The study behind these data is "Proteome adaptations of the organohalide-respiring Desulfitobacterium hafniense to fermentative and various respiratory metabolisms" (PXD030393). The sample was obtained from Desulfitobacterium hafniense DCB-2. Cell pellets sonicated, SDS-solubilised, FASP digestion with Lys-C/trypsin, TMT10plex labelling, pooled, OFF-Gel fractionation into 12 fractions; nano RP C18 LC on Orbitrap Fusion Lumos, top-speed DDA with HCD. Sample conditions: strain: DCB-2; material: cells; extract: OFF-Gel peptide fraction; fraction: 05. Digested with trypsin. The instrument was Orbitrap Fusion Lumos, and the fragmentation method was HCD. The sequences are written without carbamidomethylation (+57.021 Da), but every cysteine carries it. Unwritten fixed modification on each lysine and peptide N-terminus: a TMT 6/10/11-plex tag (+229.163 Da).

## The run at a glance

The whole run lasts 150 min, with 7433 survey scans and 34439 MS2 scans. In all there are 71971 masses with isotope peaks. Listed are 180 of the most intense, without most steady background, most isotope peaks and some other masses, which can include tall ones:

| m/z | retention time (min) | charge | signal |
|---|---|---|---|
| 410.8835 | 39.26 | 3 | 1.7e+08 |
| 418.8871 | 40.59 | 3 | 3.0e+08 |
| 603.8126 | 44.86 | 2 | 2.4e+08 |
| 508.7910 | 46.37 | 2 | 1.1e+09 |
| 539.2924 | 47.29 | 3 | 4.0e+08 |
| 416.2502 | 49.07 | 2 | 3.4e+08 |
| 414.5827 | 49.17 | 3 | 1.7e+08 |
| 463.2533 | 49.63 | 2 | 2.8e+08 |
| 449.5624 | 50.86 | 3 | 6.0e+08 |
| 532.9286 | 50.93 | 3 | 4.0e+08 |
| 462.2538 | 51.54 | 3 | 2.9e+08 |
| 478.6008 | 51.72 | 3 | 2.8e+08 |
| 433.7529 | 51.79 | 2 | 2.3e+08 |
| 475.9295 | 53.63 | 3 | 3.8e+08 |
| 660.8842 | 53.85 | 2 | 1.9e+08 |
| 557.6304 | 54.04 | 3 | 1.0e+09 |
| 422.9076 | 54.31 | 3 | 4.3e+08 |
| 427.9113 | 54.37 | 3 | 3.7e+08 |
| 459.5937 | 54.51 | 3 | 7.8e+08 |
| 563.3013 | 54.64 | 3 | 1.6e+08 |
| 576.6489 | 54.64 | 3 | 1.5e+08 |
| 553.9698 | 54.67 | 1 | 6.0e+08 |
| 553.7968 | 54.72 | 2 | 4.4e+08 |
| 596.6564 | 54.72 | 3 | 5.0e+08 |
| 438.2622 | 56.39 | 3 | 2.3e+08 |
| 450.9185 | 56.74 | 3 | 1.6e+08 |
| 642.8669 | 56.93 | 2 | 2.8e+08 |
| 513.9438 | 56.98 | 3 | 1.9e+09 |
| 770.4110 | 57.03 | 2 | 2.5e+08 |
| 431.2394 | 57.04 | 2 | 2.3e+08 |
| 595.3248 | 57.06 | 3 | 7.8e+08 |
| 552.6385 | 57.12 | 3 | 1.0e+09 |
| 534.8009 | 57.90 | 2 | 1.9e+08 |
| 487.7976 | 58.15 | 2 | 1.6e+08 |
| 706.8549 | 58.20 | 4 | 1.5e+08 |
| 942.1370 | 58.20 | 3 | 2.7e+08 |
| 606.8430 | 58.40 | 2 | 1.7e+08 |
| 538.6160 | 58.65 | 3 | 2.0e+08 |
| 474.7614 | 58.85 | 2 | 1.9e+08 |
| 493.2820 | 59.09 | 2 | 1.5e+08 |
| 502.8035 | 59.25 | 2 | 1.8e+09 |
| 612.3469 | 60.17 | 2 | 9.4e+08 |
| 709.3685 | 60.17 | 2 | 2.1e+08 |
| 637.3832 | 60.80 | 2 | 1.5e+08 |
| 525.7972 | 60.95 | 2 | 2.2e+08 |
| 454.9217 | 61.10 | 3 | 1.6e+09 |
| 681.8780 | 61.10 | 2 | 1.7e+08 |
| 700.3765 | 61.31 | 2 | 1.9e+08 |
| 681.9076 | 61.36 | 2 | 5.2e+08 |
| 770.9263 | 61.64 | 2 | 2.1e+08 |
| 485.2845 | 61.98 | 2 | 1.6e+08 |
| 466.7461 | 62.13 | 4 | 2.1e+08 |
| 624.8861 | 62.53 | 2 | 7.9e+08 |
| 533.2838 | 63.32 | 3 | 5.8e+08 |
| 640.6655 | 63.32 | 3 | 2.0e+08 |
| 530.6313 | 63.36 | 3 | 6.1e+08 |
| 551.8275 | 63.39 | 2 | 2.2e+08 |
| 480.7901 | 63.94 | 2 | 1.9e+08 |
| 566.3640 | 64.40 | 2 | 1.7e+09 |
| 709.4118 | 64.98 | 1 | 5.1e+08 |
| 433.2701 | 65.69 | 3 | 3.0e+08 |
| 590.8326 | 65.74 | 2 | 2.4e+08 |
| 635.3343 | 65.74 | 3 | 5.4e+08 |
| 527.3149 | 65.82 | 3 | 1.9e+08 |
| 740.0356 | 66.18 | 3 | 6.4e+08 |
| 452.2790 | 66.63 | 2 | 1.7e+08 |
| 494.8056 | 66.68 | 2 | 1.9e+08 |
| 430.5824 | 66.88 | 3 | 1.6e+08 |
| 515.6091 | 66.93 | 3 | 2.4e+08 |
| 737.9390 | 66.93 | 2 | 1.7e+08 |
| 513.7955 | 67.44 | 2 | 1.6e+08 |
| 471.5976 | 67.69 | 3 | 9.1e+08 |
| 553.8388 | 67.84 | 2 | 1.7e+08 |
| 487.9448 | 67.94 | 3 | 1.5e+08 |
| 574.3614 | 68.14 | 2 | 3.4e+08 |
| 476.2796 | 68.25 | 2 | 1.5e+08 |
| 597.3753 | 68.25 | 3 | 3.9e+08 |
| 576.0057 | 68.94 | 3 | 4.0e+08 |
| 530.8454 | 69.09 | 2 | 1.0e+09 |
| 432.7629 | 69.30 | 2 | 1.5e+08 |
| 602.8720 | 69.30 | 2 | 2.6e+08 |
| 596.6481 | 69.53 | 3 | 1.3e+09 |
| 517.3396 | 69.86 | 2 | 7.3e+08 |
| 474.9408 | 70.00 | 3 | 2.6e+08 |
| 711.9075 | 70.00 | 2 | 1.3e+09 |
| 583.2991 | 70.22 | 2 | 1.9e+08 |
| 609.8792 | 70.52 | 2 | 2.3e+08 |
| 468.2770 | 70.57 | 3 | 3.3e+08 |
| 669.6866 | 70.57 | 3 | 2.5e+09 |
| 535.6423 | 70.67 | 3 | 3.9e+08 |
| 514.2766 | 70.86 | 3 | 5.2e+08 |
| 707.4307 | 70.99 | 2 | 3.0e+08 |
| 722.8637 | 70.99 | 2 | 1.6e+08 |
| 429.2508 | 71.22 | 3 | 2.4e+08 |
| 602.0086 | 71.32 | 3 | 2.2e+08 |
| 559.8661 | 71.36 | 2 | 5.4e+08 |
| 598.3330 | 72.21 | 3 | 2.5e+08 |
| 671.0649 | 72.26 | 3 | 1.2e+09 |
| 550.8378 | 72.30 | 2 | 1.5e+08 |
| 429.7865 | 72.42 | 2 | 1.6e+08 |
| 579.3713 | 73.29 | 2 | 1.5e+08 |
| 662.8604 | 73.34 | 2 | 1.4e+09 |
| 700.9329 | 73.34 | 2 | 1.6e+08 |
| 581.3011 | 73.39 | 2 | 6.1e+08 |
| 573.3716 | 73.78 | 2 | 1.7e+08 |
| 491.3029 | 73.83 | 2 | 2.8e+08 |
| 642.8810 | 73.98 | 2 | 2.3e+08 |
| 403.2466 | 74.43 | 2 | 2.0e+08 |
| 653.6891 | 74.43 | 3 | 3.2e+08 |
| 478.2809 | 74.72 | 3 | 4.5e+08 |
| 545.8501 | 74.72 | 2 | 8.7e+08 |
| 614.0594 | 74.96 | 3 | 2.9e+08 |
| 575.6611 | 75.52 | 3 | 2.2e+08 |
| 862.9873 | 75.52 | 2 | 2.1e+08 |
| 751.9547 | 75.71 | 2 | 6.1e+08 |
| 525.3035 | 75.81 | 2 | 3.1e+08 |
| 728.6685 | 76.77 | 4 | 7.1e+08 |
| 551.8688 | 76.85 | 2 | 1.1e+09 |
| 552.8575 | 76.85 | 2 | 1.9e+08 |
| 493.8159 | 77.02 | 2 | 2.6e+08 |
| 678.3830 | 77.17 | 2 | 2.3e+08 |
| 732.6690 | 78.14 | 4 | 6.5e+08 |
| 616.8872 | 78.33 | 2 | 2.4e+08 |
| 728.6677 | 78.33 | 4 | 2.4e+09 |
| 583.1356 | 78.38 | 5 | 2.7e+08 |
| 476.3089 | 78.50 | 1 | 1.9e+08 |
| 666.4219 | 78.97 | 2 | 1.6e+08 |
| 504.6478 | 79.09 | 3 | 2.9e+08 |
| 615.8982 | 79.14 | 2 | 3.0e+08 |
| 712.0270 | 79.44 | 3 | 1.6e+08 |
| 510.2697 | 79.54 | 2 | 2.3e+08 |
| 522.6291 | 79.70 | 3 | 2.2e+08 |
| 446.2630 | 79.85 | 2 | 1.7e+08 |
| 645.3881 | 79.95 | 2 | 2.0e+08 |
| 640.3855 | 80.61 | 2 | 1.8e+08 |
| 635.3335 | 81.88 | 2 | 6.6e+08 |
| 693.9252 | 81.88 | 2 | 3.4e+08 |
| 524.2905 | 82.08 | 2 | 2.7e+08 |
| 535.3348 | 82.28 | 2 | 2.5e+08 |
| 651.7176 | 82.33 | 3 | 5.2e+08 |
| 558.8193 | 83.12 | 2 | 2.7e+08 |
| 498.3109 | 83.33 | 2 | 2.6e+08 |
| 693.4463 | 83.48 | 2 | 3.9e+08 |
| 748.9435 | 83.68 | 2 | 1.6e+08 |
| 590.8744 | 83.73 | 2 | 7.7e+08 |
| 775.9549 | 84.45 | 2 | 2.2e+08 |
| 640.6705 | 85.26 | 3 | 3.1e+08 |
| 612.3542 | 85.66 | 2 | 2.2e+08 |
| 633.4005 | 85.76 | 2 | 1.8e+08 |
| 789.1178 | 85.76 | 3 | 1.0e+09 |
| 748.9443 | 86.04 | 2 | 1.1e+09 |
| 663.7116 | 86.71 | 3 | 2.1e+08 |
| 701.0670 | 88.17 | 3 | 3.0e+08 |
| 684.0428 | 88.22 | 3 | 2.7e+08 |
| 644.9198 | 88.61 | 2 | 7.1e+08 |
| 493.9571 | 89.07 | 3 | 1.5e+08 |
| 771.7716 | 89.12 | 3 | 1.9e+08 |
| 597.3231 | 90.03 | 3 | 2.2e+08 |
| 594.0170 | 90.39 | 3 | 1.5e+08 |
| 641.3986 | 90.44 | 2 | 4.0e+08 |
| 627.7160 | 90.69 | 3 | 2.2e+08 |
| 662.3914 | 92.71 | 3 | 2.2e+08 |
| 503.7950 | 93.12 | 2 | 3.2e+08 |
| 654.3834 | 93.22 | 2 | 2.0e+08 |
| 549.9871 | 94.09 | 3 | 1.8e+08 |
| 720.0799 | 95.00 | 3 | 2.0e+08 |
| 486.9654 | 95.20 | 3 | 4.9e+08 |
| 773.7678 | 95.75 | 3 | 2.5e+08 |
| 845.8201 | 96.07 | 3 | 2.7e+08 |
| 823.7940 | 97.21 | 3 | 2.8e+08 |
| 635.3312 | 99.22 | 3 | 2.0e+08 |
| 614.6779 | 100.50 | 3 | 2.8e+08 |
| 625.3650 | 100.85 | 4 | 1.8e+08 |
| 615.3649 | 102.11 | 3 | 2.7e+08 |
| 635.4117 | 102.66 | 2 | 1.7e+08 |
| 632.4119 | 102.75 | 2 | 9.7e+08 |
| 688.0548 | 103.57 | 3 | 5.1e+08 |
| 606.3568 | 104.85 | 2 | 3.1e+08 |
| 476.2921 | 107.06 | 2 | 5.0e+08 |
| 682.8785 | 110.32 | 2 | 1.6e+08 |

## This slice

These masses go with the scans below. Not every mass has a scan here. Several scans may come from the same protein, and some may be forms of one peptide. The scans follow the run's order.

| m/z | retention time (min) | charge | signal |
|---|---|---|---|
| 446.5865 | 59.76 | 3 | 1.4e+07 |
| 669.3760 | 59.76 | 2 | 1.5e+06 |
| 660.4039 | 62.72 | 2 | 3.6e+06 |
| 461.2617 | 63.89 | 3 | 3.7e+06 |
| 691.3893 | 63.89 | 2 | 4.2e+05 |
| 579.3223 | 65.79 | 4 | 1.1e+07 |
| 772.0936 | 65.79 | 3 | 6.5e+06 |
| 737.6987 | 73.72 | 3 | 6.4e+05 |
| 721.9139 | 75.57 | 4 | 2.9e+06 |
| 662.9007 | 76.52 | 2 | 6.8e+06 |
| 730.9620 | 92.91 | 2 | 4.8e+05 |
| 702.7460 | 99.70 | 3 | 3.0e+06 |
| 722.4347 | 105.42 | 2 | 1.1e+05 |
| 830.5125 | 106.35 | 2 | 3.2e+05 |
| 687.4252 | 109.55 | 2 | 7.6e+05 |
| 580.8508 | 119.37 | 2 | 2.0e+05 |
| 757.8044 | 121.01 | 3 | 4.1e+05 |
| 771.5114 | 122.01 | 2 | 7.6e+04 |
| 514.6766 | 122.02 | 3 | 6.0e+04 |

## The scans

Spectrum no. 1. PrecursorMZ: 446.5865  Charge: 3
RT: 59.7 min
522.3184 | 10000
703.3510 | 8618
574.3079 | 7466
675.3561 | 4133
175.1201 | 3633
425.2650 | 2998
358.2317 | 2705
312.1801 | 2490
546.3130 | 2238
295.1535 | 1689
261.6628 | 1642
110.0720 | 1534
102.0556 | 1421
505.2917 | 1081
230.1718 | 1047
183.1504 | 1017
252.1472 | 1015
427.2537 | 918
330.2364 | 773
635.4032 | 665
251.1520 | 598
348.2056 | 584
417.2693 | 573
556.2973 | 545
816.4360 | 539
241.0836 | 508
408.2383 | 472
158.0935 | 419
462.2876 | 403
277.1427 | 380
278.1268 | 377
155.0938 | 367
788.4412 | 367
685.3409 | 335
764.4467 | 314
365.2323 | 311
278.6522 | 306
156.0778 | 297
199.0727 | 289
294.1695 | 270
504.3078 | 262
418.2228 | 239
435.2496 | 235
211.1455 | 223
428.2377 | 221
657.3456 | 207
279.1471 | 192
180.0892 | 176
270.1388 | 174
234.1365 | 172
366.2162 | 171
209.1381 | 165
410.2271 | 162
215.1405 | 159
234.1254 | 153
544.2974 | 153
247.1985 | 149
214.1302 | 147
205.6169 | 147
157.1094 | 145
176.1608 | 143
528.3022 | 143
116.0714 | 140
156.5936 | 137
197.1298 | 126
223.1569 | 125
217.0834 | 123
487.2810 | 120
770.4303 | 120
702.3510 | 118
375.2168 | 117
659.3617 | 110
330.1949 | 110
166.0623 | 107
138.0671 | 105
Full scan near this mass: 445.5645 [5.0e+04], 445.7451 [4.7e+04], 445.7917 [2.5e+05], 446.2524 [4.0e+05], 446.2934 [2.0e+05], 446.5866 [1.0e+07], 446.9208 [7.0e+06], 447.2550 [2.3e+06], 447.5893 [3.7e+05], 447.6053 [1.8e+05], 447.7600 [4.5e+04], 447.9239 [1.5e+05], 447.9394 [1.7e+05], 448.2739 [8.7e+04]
Call: QSEELPLHR, probability 99%
Source protein: Uncharacterized protein (Dhaf_1087, B8FZS3)
Assigned peaks: immonium E (102.0556) | immonium H (110.0720) | y2++ (156.5936) | y1-H2O (157.1094) | y1-NH3 (158.0935) | y1 (175.1201) | int(LP-CO) (183.1504) | int(SE-H2O) (199.0727) | int(LP) (211.1455) | int(SE) (217.0834) | int(LH-CO) (223.1569) | intact tag (230.1718) | int(LH) (251.1520) | y4++ (261.6628) | y2-H2O (294.1695) | y2-NH3 (295.1535) | y2 (312.1801) | a1 (330.2364) | int(PLH) (348.2056) | b1 (358.2317) | y3-NH3 (408.2383) | a2 (417.2693) | y3 (425.2650) | b2-H2O (427.2537) | b2-NH3 (428.2377) | y4-H2O (504.3078) | y4-NH3 (505.2917) | y4 (522.3184) | a3 (546.3130) | b3-H2O (556.2973) | b3 (574.3079) | y5 (635.4032) | a4 (675.3561) | b4-H2O (685.3409) | b4 (703.3510) | y6 (764.4467) | a5 (788.4412) | b5 (816.4360)

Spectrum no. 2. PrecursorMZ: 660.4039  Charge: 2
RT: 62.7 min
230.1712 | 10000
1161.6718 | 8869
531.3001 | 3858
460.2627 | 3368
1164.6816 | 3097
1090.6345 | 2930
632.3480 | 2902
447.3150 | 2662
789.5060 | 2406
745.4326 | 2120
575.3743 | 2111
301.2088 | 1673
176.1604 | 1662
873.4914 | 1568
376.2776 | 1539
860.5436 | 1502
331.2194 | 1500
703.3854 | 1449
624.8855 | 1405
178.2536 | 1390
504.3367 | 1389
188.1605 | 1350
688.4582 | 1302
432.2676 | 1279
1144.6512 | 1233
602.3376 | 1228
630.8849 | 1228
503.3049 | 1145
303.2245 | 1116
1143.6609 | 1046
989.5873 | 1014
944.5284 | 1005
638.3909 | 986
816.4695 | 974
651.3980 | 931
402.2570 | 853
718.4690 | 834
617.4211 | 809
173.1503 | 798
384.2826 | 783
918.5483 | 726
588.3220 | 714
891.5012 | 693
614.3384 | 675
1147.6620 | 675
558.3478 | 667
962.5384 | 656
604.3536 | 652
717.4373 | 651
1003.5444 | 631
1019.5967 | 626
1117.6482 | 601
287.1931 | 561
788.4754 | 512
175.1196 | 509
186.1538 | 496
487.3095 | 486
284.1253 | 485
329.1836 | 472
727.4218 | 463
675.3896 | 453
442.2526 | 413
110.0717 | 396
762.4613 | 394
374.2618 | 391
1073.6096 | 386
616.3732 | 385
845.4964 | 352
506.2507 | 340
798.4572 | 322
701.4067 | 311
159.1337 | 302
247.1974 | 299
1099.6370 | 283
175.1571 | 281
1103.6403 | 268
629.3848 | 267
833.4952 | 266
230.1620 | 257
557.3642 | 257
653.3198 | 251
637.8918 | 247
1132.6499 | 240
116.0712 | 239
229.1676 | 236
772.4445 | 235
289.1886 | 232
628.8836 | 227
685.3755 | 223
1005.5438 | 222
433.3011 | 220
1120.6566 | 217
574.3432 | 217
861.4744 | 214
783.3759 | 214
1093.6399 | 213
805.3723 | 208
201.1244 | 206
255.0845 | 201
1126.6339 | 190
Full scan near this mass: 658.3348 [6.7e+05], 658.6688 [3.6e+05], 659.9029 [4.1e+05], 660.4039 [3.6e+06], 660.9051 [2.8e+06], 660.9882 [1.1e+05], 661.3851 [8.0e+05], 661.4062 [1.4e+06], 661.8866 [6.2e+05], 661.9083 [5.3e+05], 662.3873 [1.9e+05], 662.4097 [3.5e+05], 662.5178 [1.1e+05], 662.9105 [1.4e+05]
Call: ATQETLAK, probability 25% / ATEQTLAK, probability 10%
Source protein: ABC transporter related (Dhaf_2014, B8FRD6), if the peptide is right
Assigned peaks (top candidate): intact tag (230.1712) | b1 (301.2088) | a2 (374.2618) | y1 (376.2776) | b2 (402.2570) | y2 (447.3150) | parent-H2O++ (651.3980) | a6 (845.4964) | b6 (873.4914) | y6 (918.5483) | b7 (944.5284) | y7 (1019.5967)

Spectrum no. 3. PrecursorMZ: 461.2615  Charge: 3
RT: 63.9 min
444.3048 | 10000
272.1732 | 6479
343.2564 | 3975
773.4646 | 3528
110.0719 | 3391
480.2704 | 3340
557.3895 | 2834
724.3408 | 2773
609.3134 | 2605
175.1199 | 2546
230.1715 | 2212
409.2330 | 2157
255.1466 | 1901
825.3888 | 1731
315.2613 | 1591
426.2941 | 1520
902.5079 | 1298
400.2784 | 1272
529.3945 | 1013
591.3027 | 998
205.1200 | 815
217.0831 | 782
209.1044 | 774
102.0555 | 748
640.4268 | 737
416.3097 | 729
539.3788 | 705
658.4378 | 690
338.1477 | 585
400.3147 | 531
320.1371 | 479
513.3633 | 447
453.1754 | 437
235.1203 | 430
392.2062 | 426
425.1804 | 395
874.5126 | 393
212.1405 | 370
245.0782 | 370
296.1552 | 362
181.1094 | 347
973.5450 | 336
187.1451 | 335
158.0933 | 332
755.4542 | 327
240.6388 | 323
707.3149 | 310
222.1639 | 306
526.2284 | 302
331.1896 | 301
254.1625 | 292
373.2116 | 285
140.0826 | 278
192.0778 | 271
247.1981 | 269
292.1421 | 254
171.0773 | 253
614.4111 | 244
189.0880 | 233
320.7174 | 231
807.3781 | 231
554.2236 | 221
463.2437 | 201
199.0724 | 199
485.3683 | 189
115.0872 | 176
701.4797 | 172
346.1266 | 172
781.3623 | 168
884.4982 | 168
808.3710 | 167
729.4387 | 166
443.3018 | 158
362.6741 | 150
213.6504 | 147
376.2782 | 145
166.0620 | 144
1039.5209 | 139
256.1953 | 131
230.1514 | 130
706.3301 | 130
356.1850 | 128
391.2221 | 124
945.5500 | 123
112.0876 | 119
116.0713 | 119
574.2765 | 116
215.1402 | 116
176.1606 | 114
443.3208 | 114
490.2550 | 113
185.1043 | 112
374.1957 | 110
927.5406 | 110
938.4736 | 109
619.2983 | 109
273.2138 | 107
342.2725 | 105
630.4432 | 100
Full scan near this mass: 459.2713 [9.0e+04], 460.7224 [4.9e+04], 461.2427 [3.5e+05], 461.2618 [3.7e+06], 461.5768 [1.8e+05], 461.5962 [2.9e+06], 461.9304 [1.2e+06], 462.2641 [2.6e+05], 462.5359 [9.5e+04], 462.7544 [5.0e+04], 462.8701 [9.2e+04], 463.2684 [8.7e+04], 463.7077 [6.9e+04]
Call: ITITDEAHPR, probability 99%
Source protein: UvrABC system protein C (uvrC, Q24WC0)
Assigned peaks: immonium E (102.0555) | immonium H (110.0719) | immonium R-NH3 (112.0876) | y1-NH3 (158.0933) | y1 (175.1199) | int(AH-CO) (181.1094) | int(TI-CO) (187.1451) | int(TD-CO) (189.0880) | int(TD-H2O) (199.0724) | y3++ (205.1200) | int(AH) (209.1044) | int(TI) (215.1402) | int(TD) (217.0831) | intact tag (230.1715) | int(HP) (235.1203) | y4++ (240.6388) | int(DE) (245.0782) | y2-H2O (254.1625) | y2-NH3 (255.1466) | y2 (272.1732) | y5-H2O++ (296.1552) | a1 (315.2613) | int(EAH-H2O) (320.1371) | int(EAH) (338.1477) | b1 (343.2564) | int(TDE) (346.1266) | y6++ (362.6741) | y3-H2O (391.2221) | y3-NH3 (392.2062) | y3 (409.2330) | a2 (416.3097) | b2-H2O (426.2941) | b2 (444.3048) | int(DEAH) (453.1754) | y4-NH3 (463.2437) | y4 (480.2704) | a3 (529.3945) | b3-H2O (539.3788) | b3 (557.3895) | y5-H2O (591.3027) | y5 (609.3134) | a4 (630.4432) | b4-H2O (640.4268) | b4 (658.4378) | y6-H2O (706.3301) | y6-NH3 (707.3149) | y6 (724.3408) | b5-H2O (755.4542) | b5 (773.4646) | y7-H2O (807.3781) | y7 (825.3888) | a6 (874.5126) | b6-H2O (884.4982) | b6 (902.5079) | y8 (938.4736) | a7 (945.5500) | b7 (973.5450) | y9 (1039.5209)

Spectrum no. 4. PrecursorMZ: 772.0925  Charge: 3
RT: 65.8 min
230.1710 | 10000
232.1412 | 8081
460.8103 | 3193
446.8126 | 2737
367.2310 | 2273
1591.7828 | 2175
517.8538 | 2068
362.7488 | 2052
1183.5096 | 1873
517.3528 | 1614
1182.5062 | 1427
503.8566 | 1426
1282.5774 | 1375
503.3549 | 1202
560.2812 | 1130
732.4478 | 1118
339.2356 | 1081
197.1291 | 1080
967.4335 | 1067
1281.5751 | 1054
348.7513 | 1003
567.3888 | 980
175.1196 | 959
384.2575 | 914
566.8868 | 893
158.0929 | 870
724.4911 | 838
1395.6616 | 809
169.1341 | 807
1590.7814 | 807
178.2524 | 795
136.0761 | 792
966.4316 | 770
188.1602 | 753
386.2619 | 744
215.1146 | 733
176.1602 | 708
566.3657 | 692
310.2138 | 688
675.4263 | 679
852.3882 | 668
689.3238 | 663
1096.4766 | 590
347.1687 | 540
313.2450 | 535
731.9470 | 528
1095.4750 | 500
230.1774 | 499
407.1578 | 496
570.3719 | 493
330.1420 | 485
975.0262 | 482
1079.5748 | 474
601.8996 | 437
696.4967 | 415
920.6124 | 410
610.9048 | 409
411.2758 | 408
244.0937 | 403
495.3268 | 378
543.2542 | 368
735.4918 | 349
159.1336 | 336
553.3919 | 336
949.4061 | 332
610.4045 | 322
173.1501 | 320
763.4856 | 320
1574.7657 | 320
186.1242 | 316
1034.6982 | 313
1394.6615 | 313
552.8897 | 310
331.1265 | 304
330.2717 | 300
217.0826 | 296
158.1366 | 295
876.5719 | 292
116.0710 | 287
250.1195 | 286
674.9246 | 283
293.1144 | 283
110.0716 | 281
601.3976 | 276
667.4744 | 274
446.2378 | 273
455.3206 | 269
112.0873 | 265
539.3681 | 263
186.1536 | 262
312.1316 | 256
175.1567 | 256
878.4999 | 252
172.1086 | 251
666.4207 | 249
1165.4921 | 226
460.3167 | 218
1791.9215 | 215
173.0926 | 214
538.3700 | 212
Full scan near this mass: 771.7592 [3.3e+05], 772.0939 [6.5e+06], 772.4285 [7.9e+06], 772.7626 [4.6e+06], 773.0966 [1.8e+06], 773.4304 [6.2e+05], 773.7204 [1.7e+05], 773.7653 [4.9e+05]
Call: HKPVIVSENYENVDGR, probability 99%
Source protein: Uncharacterized protein (Dhaf_1087, B8FZS3)
Assigned peaks: immonium H (110.0716) | immonium R-NH3 (112.0873) | immonium Y (136.0761) | y1-NH3 (158.0929) | int(PV-CO) (169.1341) | y1 (175.1196) | int(PV) (197.1291) | y2-NH3 (215.1146) | int(SE) (217.0826) | intact tag (230.1710) | y2 (232.1412) | int(EN) (244.0937) | int(YE) (293.1144) | int(PVI) (310.2138) | y3-NH3 (330.1420) | int(SEN) (331.1265) | a1 (339.2356) | y3 (347.1687) | b2++ (362.7488) | b1 (367.2310) | int(ENY) (407.1578) | b3++ (411.2758) | y4 (446.2378) | int(KP) (455.3206) | b4++ (460.8103) | b5++ (517.3528) | b5++ isotope (517.8538) | y5-NH3 (543.2542) | y5 (560.2812) | b6++ (566.8868) | b6++ isotope (567.3888) | b7-H2O++ (601.3976) | b7++ (610.4045) | b7++ isotope (610.9048) | int(KPVI) (667.4744) | b8++ (674.9246) | y6 (689.3238) | a2 (696.4967) | b2 (724.4911) | b9++ (731.9470) | y7 (852.3882) | b4 (920.6124) | y8-NH3 (949.4061) | y8 (966.4316) | y9 (1095.4750) | y9 isotope (1096.4766) | y10 (1182.5062) | y10 isotope (1183.5096) | y11 (1281.5751) | y11 isotope (1282.5774) | y12 (1394.6615) | y14 (1590.7814)

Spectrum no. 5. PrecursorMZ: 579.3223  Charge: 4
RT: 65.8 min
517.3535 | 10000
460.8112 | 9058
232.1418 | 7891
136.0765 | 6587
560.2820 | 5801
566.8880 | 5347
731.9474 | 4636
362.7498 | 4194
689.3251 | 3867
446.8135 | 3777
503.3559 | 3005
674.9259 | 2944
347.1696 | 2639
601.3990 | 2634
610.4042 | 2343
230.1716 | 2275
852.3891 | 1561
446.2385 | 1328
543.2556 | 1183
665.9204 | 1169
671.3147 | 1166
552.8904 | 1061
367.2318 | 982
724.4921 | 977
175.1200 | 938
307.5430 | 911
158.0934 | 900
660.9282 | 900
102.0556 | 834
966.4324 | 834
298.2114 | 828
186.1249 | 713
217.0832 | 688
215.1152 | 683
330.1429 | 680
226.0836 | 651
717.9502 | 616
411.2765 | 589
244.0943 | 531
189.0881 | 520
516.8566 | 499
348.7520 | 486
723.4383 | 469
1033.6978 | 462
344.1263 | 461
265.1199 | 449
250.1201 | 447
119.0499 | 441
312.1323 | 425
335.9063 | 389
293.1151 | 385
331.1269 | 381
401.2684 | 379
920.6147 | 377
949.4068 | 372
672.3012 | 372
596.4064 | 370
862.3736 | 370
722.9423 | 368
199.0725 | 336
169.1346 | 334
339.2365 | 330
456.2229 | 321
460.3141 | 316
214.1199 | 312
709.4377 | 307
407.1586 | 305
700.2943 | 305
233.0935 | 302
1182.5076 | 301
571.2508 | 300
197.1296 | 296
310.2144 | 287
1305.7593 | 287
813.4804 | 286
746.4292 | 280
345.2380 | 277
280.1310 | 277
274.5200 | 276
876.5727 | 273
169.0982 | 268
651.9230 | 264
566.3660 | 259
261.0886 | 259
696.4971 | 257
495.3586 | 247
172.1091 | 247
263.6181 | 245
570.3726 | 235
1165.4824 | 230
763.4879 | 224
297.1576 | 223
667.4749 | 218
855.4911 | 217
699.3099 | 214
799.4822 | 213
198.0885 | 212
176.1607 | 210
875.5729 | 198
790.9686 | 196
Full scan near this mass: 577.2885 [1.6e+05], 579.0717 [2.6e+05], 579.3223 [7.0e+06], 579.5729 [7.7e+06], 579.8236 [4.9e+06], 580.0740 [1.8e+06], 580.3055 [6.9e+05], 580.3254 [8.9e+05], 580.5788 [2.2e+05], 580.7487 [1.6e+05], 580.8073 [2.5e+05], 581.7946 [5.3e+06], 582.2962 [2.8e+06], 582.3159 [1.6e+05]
The same neutral mass as scan 4, at another charge and at about the same time. Shared peaks include that scan's y2, y3, y4, y5, y6, y7, y8 and y10.
Call: HKPVIVSENYENVDGR, probability 99%
Source protein: Uncharacterized protein (Dhaf_1087, B8FZS3)
Assigned peaks: immonium E (102.0556) | immonium Y (136.0765) | y1-NH3 (158.0934) | int(PV-CO) (169.1346) | y1 (175.1200) | int(NV-CO) (186.1249) | int(SE-CO) (189.0881) | int(PV) (197.1296) | int(SE-H2O) (199.0725) | int(NV) (214.1199) | y2-NH3 (215.1152) | int(SE) (217.0832) | int(EN-H2O) (226.0836) | intact tag (230.1716) | y2 (232.1418) | int(EN) (244.0943) | int(YE-CO) (265.1199) | b3+++ (274.5200) | int(YE) (293.1151) | b4+++ (307.5430) | int(PVI) (310.2144) | y3-NH3 (330.1429) | int(SEN) (331.1269) | a1 (339.2365) | b5+++ (345.2380) | y3 (347.1696) | b2++ (362.7498) | b1 (367.2318) | int(ENY) (407.1586) | b3++ (411.2765) | y4 (446.2385) | b4++ (460.8112) | b5++ (517.3535) | y5-NH3 (543.2556) | y5 (560.2820) | b6++ (566.8880) | b7-H2O++ (601.3990) | b7++ (610.4042) | b8-H2O++ (665.9204) | int(KPVI) (667.4749) | y6-H2O (671.3147) | y6-NH3 (672.3012) | b8++ (674.9259) | y6 (689.3251) | a2 (696.4971) | b9-H2O++ (722.9423) | b9-NH3++ (723.4383) | b2 (724.4921) | b9++ (731.9474) | b10++ (813.4804) | y7 (852.3891) | b4 (920.6147) | y8-NH3 (949.4068) | y8 (966.4324) | b5 (1033.6978) | y10-NH3 (1165.4824) | y10 (1182.5076)

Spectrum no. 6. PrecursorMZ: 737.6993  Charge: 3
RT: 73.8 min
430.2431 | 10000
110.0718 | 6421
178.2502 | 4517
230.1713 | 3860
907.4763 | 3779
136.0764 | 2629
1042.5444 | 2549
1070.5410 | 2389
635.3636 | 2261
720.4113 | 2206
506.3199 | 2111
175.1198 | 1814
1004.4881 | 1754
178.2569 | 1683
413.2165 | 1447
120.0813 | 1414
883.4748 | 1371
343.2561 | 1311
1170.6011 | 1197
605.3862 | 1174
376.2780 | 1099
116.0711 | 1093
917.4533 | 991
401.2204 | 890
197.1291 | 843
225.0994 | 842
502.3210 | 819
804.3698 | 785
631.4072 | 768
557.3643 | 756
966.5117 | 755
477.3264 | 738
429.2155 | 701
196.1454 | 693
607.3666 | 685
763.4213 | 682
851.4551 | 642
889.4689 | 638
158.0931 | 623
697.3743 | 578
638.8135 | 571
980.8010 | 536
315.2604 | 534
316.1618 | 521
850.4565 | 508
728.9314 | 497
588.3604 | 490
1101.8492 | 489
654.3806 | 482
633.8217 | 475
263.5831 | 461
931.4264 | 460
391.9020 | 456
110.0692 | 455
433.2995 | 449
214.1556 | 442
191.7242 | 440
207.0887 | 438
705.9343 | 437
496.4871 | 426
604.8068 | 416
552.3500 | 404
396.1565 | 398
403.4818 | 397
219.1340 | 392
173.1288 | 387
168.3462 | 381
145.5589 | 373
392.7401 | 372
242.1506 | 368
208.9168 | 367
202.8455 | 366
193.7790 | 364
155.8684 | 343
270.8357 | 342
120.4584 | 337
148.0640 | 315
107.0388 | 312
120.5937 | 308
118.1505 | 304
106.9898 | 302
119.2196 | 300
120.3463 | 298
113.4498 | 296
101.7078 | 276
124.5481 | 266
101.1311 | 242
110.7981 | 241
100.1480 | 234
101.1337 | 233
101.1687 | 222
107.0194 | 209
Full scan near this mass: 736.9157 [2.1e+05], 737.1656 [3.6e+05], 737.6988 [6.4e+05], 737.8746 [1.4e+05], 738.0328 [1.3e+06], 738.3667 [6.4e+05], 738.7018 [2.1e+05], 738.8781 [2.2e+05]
Call: IYEQSGYHSIVCDPSAR, probability 99%
Source protein: Methyl-accepting chemotaxis sensory transducer (Dhaf_4516, B8FWL9)
Assigned peaks: immonium H (110.0718) | immonium Y (136.0764) | y1-NH3 (158.0931) | y1 (175.1198) | int(HS-H2O) (207.0887) | int(HS) (225.0994) | intact tag (230.1713) | a1 (315.2604) | y3-NH3 (316.1618) | b1 (343.2561) | y4-NH3 (413.2165) | y4 (430.2431) | b2 (506.3199) | a3 (607.3666) | b3 (635.3636) | b9-H2O++ (638.8135) | b4 (763.4213) | y7 (804.3698) | b5 (850.4565) | b6-H2O (889.4689) | b6 (907.4763) | y8 (917.4533) | y9 (1004.4881) | a7 (1042.5444) | b7 (1070.5410)

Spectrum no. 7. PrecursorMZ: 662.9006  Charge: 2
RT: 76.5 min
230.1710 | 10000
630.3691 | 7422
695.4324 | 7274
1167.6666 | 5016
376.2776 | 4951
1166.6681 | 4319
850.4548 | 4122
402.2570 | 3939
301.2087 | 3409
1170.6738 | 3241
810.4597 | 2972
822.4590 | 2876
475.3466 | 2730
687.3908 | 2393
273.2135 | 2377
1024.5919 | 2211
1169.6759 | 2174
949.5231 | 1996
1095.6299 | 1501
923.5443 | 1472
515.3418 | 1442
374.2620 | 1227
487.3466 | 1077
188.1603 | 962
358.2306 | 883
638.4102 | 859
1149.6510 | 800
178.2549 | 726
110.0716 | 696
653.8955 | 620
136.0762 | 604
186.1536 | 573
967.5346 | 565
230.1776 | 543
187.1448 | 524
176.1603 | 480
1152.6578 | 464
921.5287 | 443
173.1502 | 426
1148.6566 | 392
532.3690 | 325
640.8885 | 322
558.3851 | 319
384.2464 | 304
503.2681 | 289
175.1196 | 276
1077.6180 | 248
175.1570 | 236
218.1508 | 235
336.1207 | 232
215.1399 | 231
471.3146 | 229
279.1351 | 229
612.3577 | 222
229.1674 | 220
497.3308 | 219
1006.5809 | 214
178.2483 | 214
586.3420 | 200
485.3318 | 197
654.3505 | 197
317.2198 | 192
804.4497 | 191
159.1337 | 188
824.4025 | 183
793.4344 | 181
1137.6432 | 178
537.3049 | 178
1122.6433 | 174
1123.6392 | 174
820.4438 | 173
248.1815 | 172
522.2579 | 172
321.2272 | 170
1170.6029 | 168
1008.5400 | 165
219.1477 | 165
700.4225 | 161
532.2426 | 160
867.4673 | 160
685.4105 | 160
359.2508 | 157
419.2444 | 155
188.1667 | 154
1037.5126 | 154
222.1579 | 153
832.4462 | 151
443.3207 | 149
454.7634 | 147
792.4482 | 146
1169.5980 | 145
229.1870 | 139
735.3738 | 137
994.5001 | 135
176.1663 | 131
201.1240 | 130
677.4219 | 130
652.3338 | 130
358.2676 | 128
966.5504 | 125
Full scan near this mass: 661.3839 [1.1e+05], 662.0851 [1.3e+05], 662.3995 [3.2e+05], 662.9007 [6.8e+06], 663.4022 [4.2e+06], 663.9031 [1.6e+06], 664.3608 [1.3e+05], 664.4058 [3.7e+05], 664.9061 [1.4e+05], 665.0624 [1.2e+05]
Call: ALDGTYVK, probability 30% / LADGTYVK, probability 5%
Assigned peaks (top candidate): immonium Y (136.0762) | intact tag (230.1710) | a1 (273.2135) | b1 (301.2087) | y1-H2O (358.2676) | y1-NH3 (359.2508) | y1 (376.2776) | y2 (475.3466) | b4 (586.3420) | y3 (638.4102) | parent-H2O++ (653.8955) | b5 (687.3908) | a6 (822.4590) | b6-H2O (832.4462) | b6 (850.4548) | a7 (921.5287) | b7 (949.5231) | y7-H2O (1006.5809) | y7 (1024.5919)

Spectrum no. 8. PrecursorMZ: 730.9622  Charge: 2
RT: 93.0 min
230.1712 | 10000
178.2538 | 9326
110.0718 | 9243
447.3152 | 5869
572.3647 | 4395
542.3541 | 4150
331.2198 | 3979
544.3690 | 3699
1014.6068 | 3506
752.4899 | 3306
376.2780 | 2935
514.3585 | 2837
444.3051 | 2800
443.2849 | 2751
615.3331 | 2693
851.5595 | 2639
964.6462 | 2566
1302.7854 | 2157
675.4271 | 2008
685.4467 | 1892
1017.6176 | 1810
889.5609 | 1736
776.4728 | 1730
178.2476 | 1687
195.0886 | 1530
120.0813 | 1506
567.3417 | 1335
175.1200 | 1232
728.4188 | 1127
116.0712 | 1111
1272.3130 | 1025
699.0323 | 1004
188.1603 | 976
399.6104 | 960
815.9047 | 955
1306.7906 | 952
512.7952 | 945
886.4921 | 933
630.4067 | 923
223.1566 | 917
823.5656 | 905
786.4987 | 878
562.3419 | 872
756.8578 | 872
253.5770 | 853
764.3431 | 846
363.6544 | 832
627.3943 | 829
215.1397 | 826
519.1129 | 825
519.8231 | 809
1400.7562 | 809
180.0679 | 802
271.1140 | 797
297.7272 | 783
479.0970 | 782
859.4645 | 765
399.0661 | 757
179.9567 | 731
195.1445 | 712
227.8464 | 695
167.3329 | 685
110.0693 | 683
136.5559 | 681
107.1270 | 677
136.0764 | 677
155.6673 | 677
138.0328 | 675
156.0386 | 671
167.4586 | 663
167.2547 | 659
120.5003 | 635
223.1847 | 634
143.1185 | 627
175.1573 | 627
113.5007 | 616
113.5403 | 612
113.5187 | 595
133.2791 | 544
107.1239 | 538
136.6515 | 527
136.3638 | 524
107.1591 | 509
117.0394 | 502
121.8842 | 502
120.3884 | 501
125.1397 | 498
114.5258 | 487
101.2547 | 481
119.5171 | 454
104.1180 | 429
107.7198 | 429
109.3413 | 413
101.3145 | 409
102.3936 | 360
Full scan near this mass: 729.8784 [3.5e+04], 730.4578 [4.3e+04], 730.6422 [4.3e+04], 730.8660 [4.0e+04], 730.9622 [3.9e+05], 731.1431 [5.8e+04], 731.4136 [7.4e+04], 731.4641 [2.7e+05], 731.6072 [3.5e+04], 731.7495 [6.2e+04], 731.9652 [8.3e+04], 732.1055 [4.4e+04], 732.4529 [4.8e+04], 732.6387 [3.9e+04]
Call: TLQLTLDAK, probability 99%
Source protein: Penicillin-binding protein 2 (Dhaf_4348, B8FVF1)
Assigned peaks: intact tag (230.1712) | b1 (331.2198) | y1 (376.2780) | b2 (444.3051) | y2 (447.3152) | a3 (544.3690) | y3 (562.3419) | b3 (572.3647) | y4 (675.4271) | b4 (685.4467) | y5 (776.4728) | b5 (786.4987) | y6 (889.5609) | b7 (1014.6068) | y7 (1017.6176)

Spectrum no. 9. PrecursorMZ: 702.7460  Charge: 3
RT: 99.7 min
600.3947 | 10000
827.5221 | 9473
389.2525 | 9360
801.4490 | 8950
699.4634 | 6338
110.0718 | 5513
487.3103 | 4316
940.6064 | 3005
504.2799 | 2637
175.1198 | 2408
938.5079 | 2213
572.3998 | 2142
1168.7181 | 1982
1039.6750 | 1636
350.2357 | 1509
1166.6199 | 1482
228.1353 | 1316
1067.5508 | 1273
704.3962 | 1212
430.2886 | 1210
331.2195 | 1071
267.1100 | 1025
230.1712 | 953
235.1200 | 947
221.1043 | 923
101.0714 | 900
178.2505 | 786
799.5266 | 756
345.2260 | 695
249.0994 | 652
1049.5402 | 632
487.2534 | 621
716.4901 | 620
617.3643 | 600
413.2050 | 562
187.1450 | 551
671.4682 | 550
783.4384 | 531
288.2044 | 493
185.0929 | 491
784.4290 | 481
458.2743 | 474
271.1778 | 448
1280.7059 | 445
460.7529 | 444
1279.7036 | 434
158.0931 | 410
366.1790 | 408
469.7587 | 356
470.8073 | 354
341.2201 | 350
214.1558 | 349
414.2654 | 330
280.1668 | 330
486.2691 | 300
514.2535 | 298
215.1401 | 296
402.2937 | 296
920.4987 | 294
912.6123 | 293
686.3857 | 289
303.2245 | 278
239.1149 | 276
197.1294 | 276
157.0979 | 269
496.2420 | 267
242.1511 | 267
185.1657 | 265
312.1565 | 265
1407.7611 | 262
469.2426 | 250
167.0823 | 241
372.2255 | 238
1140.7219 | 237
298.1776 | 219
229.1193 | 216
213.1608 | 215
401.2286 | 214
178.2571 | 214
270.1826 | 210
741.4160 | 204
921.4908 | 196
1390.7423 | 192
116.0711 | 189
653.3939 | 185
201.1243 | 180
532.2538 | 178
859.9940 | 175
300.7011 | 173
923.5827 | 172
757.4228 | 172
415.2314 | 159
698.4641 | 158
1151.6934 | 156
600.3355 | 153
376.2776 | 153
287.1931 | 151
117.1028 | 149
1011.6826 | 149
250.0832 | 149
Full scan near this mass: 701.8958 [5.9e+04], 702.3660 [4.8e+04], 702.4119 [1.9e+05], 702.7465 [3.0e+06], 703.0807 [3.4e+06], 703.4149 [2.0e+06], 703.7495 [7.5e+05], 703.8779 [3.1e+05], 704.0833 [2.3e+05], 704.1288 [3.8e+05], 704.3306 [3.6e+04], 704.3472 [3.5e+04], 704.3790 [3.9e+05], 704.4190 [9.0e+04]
Call: TVGIVQIVEHPSLN(+0.98)TIR, probability 99%
Source protein: ABC transporter substrate-binding protein (Dhaf_4553, B8FWQ6)
Assigned peaks: immonium Q (101.0714) | immonium H (110.0718) | int(VG) (157.0979) | y1-NH3 (158.0931) | int(PS-H2O) (167.0823) | y1 (175.1198) | int(PS) (185.0929) | int(IV-CO) (185.1657) | int(TI-CO) (187.1450) | int(TI-H2O) (197.1294) | int(SL) (201.1243) | int(IV) (213.1608) | int(QI-CO) (214.1558) | int(TI) (215.1401) | int(VQ) (228.1353) | int(VE) (229.1193) | intact tag (230.1712) | int(HP) (235.1200) | int(EH-CO) (239.1149) | int(QI) (242.1511) | int(EH-H2O) (249.0994) | int(EH) (267.1100) | int(VGI) (270.1826) | y2-NH3 (271.1778) | int(PSL-H2O) (280.1668) | y2 (288.2044) | int(PSL) (298.1776) | a1 (303.2245) | b1 (331.2195) | int(IVQ) (341.2201) | int(VEH) (366.1790) | y3-NH3 (372.2255) | y3 (389.2525) | y7++ (401.2286) | a2 (402.2937) | int(PSLN(+0.98)) (413.2050) | b2 (430.2886) | y8-H2O++ (460.7529) | y8++ (469.7587) | y4-H2O (486.2691) | y4-NH3 (487.2534) | b3 (487.3103) | y4 (504.2799) | int(PSLN(+0.98)T) (514.2535) | a4 (572.3998) | y5-NH3 (600.3355) | b4 (600.3947) | y5 (617.3643) | b10++ (653.3939) | a5 (671.4682) | y6-H2O (686.3857) | b5 (699.4634) | y6 (704.3962) | y7-H2O (783.4384) | y7-NH3 (784.4290) | a6 (799.5266) | y7 (801.4490) | b6 (827.5221) | a7 (912.6123) | y8-H2O (920.4987) | y8-NH3 (921.4908) | b7-NH3 (923.5827) | y8 (938.5079) | b7 (940.6064) | a8 (1011.6826) | b8 (1039.6750) | y9-H2O (1049.5402) | y9 (1067.5508) | a9 (1140.7219) | b9-NH3 (1151.6934) | y10 (1166.6199) | b9 (1168.7181) | y11 (1279.7036) | y11 isotope (1280.7059) | y12-NH3 (1390.7423) | y12 (1407.7611)

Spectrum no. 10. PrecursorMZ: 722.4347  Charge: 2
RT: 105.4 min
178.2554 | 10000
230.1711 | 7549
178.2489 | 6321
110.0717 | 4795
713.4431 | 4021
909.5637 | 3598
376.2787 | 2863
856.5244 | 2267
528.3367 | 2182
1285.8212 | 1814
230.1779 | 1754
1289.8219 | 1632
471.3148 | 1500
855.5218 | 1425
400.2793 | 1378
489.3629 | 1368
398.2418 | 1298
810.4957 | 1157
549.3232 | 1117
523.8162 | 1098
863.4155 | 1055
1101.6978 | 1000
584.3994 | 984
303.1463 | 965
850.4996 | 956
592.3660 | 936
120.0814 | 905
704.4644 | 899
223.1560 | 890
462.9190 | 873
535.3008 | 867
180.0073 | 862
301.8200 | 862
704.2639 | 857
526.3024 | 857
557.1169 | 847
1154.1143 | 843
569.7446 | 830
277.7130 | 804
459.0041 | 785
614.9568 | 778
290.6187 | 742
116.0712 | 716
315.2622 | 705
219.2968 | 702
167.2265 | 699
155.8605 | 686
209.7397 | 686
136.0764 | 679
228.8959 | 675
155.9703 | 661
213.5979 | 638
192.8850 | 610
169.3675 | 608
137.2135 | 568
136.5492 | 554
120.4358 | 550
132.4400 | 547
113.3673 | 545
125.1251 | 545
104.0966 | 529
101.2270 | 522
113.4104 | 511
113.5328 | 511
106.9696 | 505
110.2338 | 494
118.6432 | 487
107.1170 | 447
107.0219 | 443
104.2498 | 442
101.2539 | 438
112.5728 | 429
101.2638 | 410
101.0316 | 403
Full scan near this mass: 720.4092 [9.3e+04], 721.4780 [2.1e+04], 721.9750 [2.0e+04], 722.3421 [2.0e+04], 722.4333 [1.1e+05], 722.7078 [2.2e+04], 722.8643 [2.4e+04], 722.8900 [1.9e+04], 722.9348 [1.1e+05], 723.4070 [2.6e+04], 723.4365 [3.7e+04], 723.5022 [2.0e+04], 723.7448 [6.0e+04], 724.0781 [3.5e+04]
Call: no peptide assigned

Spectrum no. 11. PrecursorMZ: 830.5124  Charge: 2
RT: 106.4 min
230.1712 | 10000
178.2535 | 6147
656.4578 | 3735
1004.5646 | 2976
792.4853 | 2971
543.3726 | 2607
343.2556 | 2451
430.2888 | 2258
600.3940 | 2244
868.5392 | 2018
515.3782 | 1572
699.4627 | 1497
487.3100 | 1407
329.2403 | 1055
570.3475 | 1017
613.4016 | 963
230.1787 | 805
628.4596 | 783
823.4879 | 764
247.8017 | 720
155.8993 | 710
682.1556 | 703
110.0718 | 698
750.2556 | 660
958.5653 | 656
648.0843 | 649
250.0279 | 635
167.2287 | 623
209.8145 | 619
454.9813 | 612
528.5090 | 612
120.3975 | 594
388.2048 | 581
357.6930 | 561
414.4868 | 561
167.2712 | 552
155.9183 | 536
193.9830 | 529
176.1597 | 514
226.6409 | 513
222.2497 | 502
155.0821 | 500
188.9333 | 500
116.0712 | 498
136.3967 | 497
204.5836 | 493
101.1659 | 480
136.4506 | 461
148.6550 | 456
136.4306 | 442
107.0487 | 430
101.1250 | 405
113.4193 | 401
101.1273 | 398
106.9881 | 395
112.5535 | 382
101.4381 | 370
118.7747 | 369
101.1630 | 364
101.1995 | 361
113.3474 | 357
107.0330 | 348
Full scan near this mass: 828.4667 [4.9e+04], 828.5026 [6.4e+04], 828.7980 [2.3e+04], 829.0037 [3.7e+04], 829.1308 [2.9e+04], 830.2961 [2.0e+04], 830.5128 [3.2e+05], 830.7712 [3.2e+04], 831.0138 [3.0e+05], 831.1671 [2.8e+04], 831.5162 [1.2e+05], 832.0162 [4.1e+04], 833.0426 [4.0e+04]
Call: LSLLPDKPGVY, probability 99%
Source protein: UvrABC system protein C (uvrC, Q24WC0)
Assigned peaks: intact tag (230.1712) | b1 (343.2556) | b2 (430.2888) | a3 (515.3782) | b3 (543.3726) | int(PDK) (570.3475) | b7++ (613.4016) | a4 (628.4596) | b4 (656.4578) | y5 (792.4853) | int(PDKPGV) (823.4879) | b6 (868.5392) | y7 (1004.5646)

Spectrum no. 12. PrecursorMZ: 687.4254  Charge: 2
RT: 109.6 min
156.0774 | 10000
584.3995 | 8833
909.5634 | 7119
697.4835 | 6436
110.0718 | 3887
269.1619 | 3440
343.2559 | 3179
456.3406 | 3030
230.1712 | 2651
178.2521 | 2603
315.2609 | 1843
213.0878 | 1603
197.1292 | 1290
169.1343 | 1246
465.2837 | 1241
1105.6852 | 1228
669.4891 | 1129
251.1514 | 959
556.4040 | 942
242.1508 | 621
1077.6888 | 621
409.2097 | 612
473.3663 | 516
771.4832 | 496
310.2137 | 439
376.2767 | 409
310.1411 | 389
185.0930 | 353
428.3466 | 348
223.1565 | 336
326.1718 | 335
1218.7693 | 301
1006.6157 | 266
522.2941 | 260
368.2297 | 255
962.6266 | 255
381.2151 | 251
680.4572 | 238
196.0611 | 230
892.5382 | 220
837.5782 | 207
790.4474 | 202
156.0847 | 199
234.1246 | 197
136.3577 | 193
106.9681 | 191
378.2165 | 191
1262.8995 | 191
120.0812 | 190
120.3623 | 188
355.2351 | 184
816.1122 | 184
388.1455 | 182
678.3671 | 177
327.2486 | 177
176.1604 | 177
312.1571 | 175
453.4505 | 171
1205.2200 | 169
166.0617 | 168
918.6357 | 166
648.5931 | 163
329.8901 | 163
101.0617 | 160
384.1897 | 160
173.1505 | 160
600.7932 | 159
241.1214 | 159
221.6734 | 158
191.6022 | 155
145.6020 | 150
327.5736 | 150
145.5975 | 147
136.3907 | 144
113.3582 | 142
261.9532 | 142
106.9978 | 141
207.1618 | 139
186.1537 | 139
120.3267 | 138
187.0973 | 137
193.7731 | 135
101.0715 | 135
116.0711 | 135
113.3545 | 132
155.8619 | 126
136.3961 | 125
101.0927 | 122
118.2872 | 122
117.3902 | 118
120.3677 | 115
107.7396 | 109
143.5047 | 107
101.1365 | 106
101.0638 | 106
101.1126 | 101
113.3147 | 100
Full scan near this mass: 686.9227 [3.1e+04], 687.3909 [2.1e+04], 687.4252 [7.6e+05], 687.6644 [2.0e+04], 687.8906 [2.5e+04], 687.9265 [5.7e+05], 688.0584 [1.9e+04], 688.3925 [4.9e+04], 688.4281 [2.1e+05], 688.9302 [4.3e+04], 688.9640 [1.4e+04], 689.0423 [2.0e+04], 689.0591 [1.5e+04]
Call: IIQLPDPVLH, probability 99%
Source protein: ParB-like partition protein (Dhaf_4953, B8G0K9)
Assigned peaks: immonium Q (101.0715) | immonium H (110.0718) | y1 (156.0774) | int(PV-CO) (169.1343) | int(PD-CO) (185.0930) | int(PV) (197.1292) | int(PD) (213.0878) | intact tag (230.1712) | int(IQ) (242.1508) | y2-H2O (251.1514) | y2 (269.1619) | int(PDP) (310.1411) | int(PVL) (310.2137) | int(DPV) (312.1571) | a1 (315.2609) | int(LPD) (326.1718) | b1 (343.2559) | int(IQL) (355.2351) | y3 (368.2297) | int(PDPV) (409.2097) | a2 (428.3466) | b2 (456.3406) | y4 (465.2837) | int(PDPVL) (522.2941) | a3 (556.4040) | b3 (584.3995) | a4 (669.4891) | b4-NH3 (680.4572) | b4 (697.4835) | y7 (790.4474) | b6-NH3 (892.5382) | b6 (909.5634) | b7 (1006.6157) | a8 (1077.6888) | b8 (1105.6852) | b9 (1218.7693)

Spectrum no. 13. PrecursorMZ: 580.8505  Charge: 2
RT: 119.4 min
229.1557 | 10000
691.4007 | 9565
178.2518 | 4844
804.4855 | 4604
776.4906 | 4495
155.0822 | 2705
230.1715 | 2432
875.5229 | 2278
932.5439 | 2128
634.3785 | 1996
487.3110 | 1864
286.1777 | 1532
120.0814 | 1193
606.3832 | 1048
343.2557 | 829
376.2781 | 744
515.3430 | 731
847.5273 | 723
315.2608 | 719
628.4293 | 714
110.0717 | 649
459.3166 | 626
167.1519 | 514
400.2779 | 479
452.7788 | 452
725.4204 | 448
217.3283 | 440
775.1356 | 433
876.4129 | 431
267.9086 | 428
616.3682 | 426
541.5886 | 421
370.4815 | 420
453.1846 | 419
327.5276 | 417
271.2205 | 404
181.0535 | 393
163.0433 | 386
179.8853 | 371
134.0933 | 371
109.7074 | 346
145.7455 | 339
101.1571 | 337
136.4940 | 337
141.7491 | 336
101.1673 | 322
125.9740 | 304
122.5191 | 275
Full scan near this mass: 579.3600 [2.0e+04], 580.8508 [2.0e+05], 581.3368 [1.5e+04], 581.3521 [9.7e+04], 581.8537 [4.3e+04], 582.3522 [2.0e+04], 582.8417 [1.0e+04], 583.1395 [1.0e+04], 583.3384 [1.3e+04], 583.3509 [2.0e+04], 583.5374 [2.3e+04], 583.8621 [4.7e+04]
Call: IGSFGIAGPL, probability 99%
Source protein: Methyl-accepting chemotaxis sensory transducer (Dhaf_4516, B8FWL9)
Assigned peaks: immonium F (120.0814) | int(GP) (155.0822) | y2 (229.1557) | intact tag (230.1715) | y3 (286.1777) | a1 (315.2608) | b1 (343.2557) | b2 (400.2779) | a3 (459.3166) | b3 (487.3110) | a4 (606.3832) | b4-H2O (616.3682) | b4 (634.3785) | b5 (691.4007) | a6 (776.4906) | b6 (804.4855) | a7 (847.5273) | b7 (875.5229) | b8 (932.5439)

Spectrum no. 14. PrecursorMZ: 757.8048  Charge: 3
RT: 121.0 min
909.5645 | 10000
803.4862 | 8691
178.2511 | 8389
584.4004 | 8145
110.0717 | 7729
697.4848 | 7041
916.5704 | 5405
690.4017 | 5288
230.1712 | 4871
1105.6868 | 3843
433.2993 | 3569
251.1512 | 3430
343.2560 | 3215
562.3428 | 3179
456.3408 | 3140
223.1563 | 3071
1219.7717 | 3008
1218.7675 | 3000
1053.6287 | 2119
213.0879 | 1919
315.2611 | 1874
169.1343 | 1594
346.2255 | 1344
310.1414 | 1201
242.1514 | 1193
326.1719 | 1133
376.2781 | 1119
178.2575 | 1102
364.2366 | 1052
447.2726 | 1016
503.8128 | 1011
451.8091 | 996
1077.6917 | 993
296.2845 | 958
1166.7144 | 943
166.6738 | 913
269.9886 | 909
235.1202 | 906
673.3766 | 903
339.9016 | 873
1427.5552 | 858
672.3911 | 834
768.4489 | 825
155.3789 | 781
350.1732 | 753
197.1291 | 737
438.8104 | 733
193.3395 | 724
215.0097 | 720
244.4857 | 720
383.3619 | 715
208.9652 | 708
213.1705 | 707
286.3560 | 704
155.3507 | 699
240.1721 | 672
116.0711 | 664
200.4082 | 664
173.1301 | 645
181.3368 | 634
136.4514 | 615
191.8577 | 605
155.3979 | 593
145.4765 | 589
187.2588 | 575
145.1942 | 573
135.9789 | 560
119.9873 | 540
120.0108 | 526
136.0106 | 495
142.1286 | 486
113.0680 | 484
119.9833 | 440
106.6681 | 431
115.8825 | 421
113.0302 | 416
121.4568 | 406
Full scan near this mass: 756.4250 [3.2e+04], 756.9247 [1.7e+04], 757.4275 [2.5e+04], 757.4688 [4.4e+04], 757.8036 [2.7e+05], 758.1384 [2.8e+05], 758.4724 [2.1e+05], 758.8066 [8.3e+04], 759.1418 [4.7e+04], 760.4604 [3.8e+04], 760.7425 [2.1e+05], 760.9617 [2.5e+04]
Against scan 12, the neutral mass is about 897.56 Da heavier. The peaks in common include that scan's b1, b2, b3, b4, b6, b8 and b9. Moved by the same mass: that scan's y1 to 1053.6287 (y7 here), y2 to 1166.7144 (y8 here).
Call: IIQLPDPVLHLIQEGK, probability 99%
Source protein: ParB-like partition protein (Dhaf_4953, B8G0K9)
Assigned peaks: immonium H (110.0717) | int(PV-CO) (169.1343) | int(PV) (197.1291) | int(PD) (213.0879) | int(LH-CO) (223.1563) | intact tag (230.1712) | int(IQ) (242.1514) | int(LH) (251.1512) | int(PDP) (310.1414) | a1 (315.2611) | int(LPD) (326.1719) | b1 (343.2560) | int(LHL) (364.2366) | y1 (376.2781) | y2 (433.2993) | int(PVLH) (447.2726) | b2 (456.3408) | y3 (562.3428) | b3 (584.4004) | y4-H2O (672.3911) | y4-NH3 (673.3766) | y4 (690.4017) | b4 (697.4848) | y5 (803.4862) | b6 (909.5645) | y6 (916.5704) | y7 (1053.6287) | a8 (1077.6917) | b8 (1105.6868) | y8 (1166.7144) | b9 (1218.7675) | b9 isotope (1219.7717)

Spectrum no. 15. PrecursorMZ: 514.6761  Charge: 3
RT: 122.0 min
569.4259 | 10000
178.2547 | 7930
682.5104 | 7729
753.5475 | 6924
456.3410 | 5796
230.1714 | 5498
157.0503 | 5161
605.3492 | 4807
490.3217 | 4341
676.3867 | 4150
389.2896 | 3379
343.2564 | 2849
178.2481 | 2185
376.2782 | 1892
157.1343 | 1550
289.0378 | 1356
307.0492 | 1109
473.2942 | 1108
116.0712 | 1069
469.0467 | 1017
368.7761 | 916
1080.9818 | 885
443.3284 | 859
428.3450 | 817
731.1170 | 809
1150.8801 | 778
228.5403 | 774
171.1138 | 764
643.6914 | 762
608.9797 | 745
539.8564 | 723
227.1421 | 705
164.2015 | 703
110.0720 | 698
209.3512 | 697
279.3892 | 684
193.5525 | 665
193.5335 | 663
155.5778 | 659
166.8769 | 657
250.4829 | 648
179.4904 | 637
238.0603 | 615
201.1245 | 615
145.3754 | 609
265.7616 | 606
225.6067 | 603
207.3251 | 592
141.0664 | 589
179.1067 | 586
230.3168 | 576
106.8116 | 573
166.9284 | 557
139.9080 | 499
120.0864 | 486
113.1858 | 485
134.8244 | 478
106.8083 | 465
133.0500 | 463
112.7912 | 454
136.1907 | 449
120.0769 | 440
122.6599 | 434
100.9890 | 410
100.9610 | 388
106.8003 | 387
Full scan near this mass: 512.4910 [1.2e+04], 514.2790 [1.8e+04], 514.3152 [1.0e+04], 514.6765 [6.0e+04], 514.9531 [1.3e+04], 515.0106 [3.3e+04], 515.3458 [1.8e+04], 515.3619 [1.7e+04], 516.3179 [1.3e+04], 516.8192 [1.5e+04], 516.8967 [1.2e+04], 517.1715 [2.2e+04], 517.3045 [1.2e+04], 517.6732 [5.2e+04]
Call: LLLLALADNK, probability 99%
Source protein: GCN5-related N-acetyltransferase (Dhaf_2686, B8FWA0)
Assigned peaks: intact tag (230.1714) | b1 (343.2564) | y1 (376.2782) | a2 (428.3450) | b2 (456.3410) | y2-NH3 (473.2942) | y2 (490.3217) | b3 (569.4259) | y3 (605.3492) | y4 (676.3867) | b4 (682.5104) | b5 (753.5475)

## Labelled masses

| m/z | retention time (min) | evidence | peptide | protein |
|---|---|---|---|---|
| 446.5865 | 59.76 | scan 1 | QSEELPLHR | Uncharacterized protein (B8FZS3) |
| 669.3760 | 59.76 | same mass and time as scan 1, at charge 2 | QSEELPLHR | Uncharacterized protein (B8FZS3) |
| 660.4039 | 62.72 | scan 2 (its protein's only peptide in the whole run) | ATQETLAK (only a guess) | ABC transporter related (B8FRD6), if the peptide is right (rests on one peptide) |
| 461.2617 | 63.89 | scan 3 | ITITDEAHPR | uvrC |
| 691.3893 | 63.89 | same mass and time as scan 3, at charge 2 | ITITDEAHPR | uvrC |
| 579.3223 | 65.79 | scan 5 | HKPVIVSENYENVDGR | Uncharacterized protein (B8FZS3) |
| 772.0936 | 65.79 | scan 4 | HKPVIVSENYENVDGR | Uncharacterized protein (B8FZS3) |
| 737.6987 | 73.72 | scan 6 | IYEQSGYHSIVCDPSAR | Methyl-accepting chemotaxis sensory transducer (B8FWL9) |
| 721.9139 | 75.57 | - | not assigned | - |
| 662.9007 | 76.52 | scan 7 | ALDGTYVK (only a guess) | - |
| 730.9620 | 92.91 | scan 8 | TLQLTLDAK | Penicillin-binding protein 2 (B8FVF1) |
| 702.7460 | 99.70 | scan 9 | TVGIVQIVEHPSLN(+0.98)TIR | ABC transporter substrate-binding protein (B8FWQ6) |
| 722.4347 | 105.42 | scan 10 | not assigned | - |
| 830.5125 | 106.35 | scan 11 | LSLLPDKPGVY | uvrC |
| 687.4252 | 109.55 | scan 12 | IIQLPDPVLH | ParB-like partition protein (B8G0K9) |
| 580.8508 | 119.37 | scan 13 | IGSFGIAGPL | Methyl-accepting chemotaxis sensory transducer (B8FWL9) |
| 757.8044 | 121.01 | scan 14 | IIQLPDPVLHLIQEGK | ParB-like partition protein (B8G0K9) |
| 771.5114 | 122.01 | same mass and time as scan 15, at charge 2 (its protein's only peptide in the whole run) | LLLLALADNK | GCN5-related N-acetyltransferase (B8FWA0) (rests on one peptide) |
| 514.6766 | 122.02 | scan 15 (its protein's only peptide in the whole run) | LLLLALADNK | GCN5-related N-acetyltransferase (B8FWA0) (rests on one peptide) |

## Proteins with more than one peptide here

- Scans 1, 4 and 5: 2 peptides of Uncharacterized protein (Dhaf_1087, B8FZS3). These scans cover residues 9-24 and 64-72 of its 159 residues.
- Scans 3 and 11: 2 peptides of UvrABC system protein C (uvrC, Q24WC0). These scans cover residues 24-34 and 117-126 of its 607 residues.
- Scans 6 and 13: 2 peptides of Methyl-accepting chemotaxis sensory transducer (Dhaf_4516, B8FWL9). These scans cover residues 15-31 and 88-97 of its 285 residues.
- Scans 12 and 14: 2 peptides of ParB-like partition protein (Dhaf_4953, B8G0K9). These scans cover residues 160-175 of its 283 residues.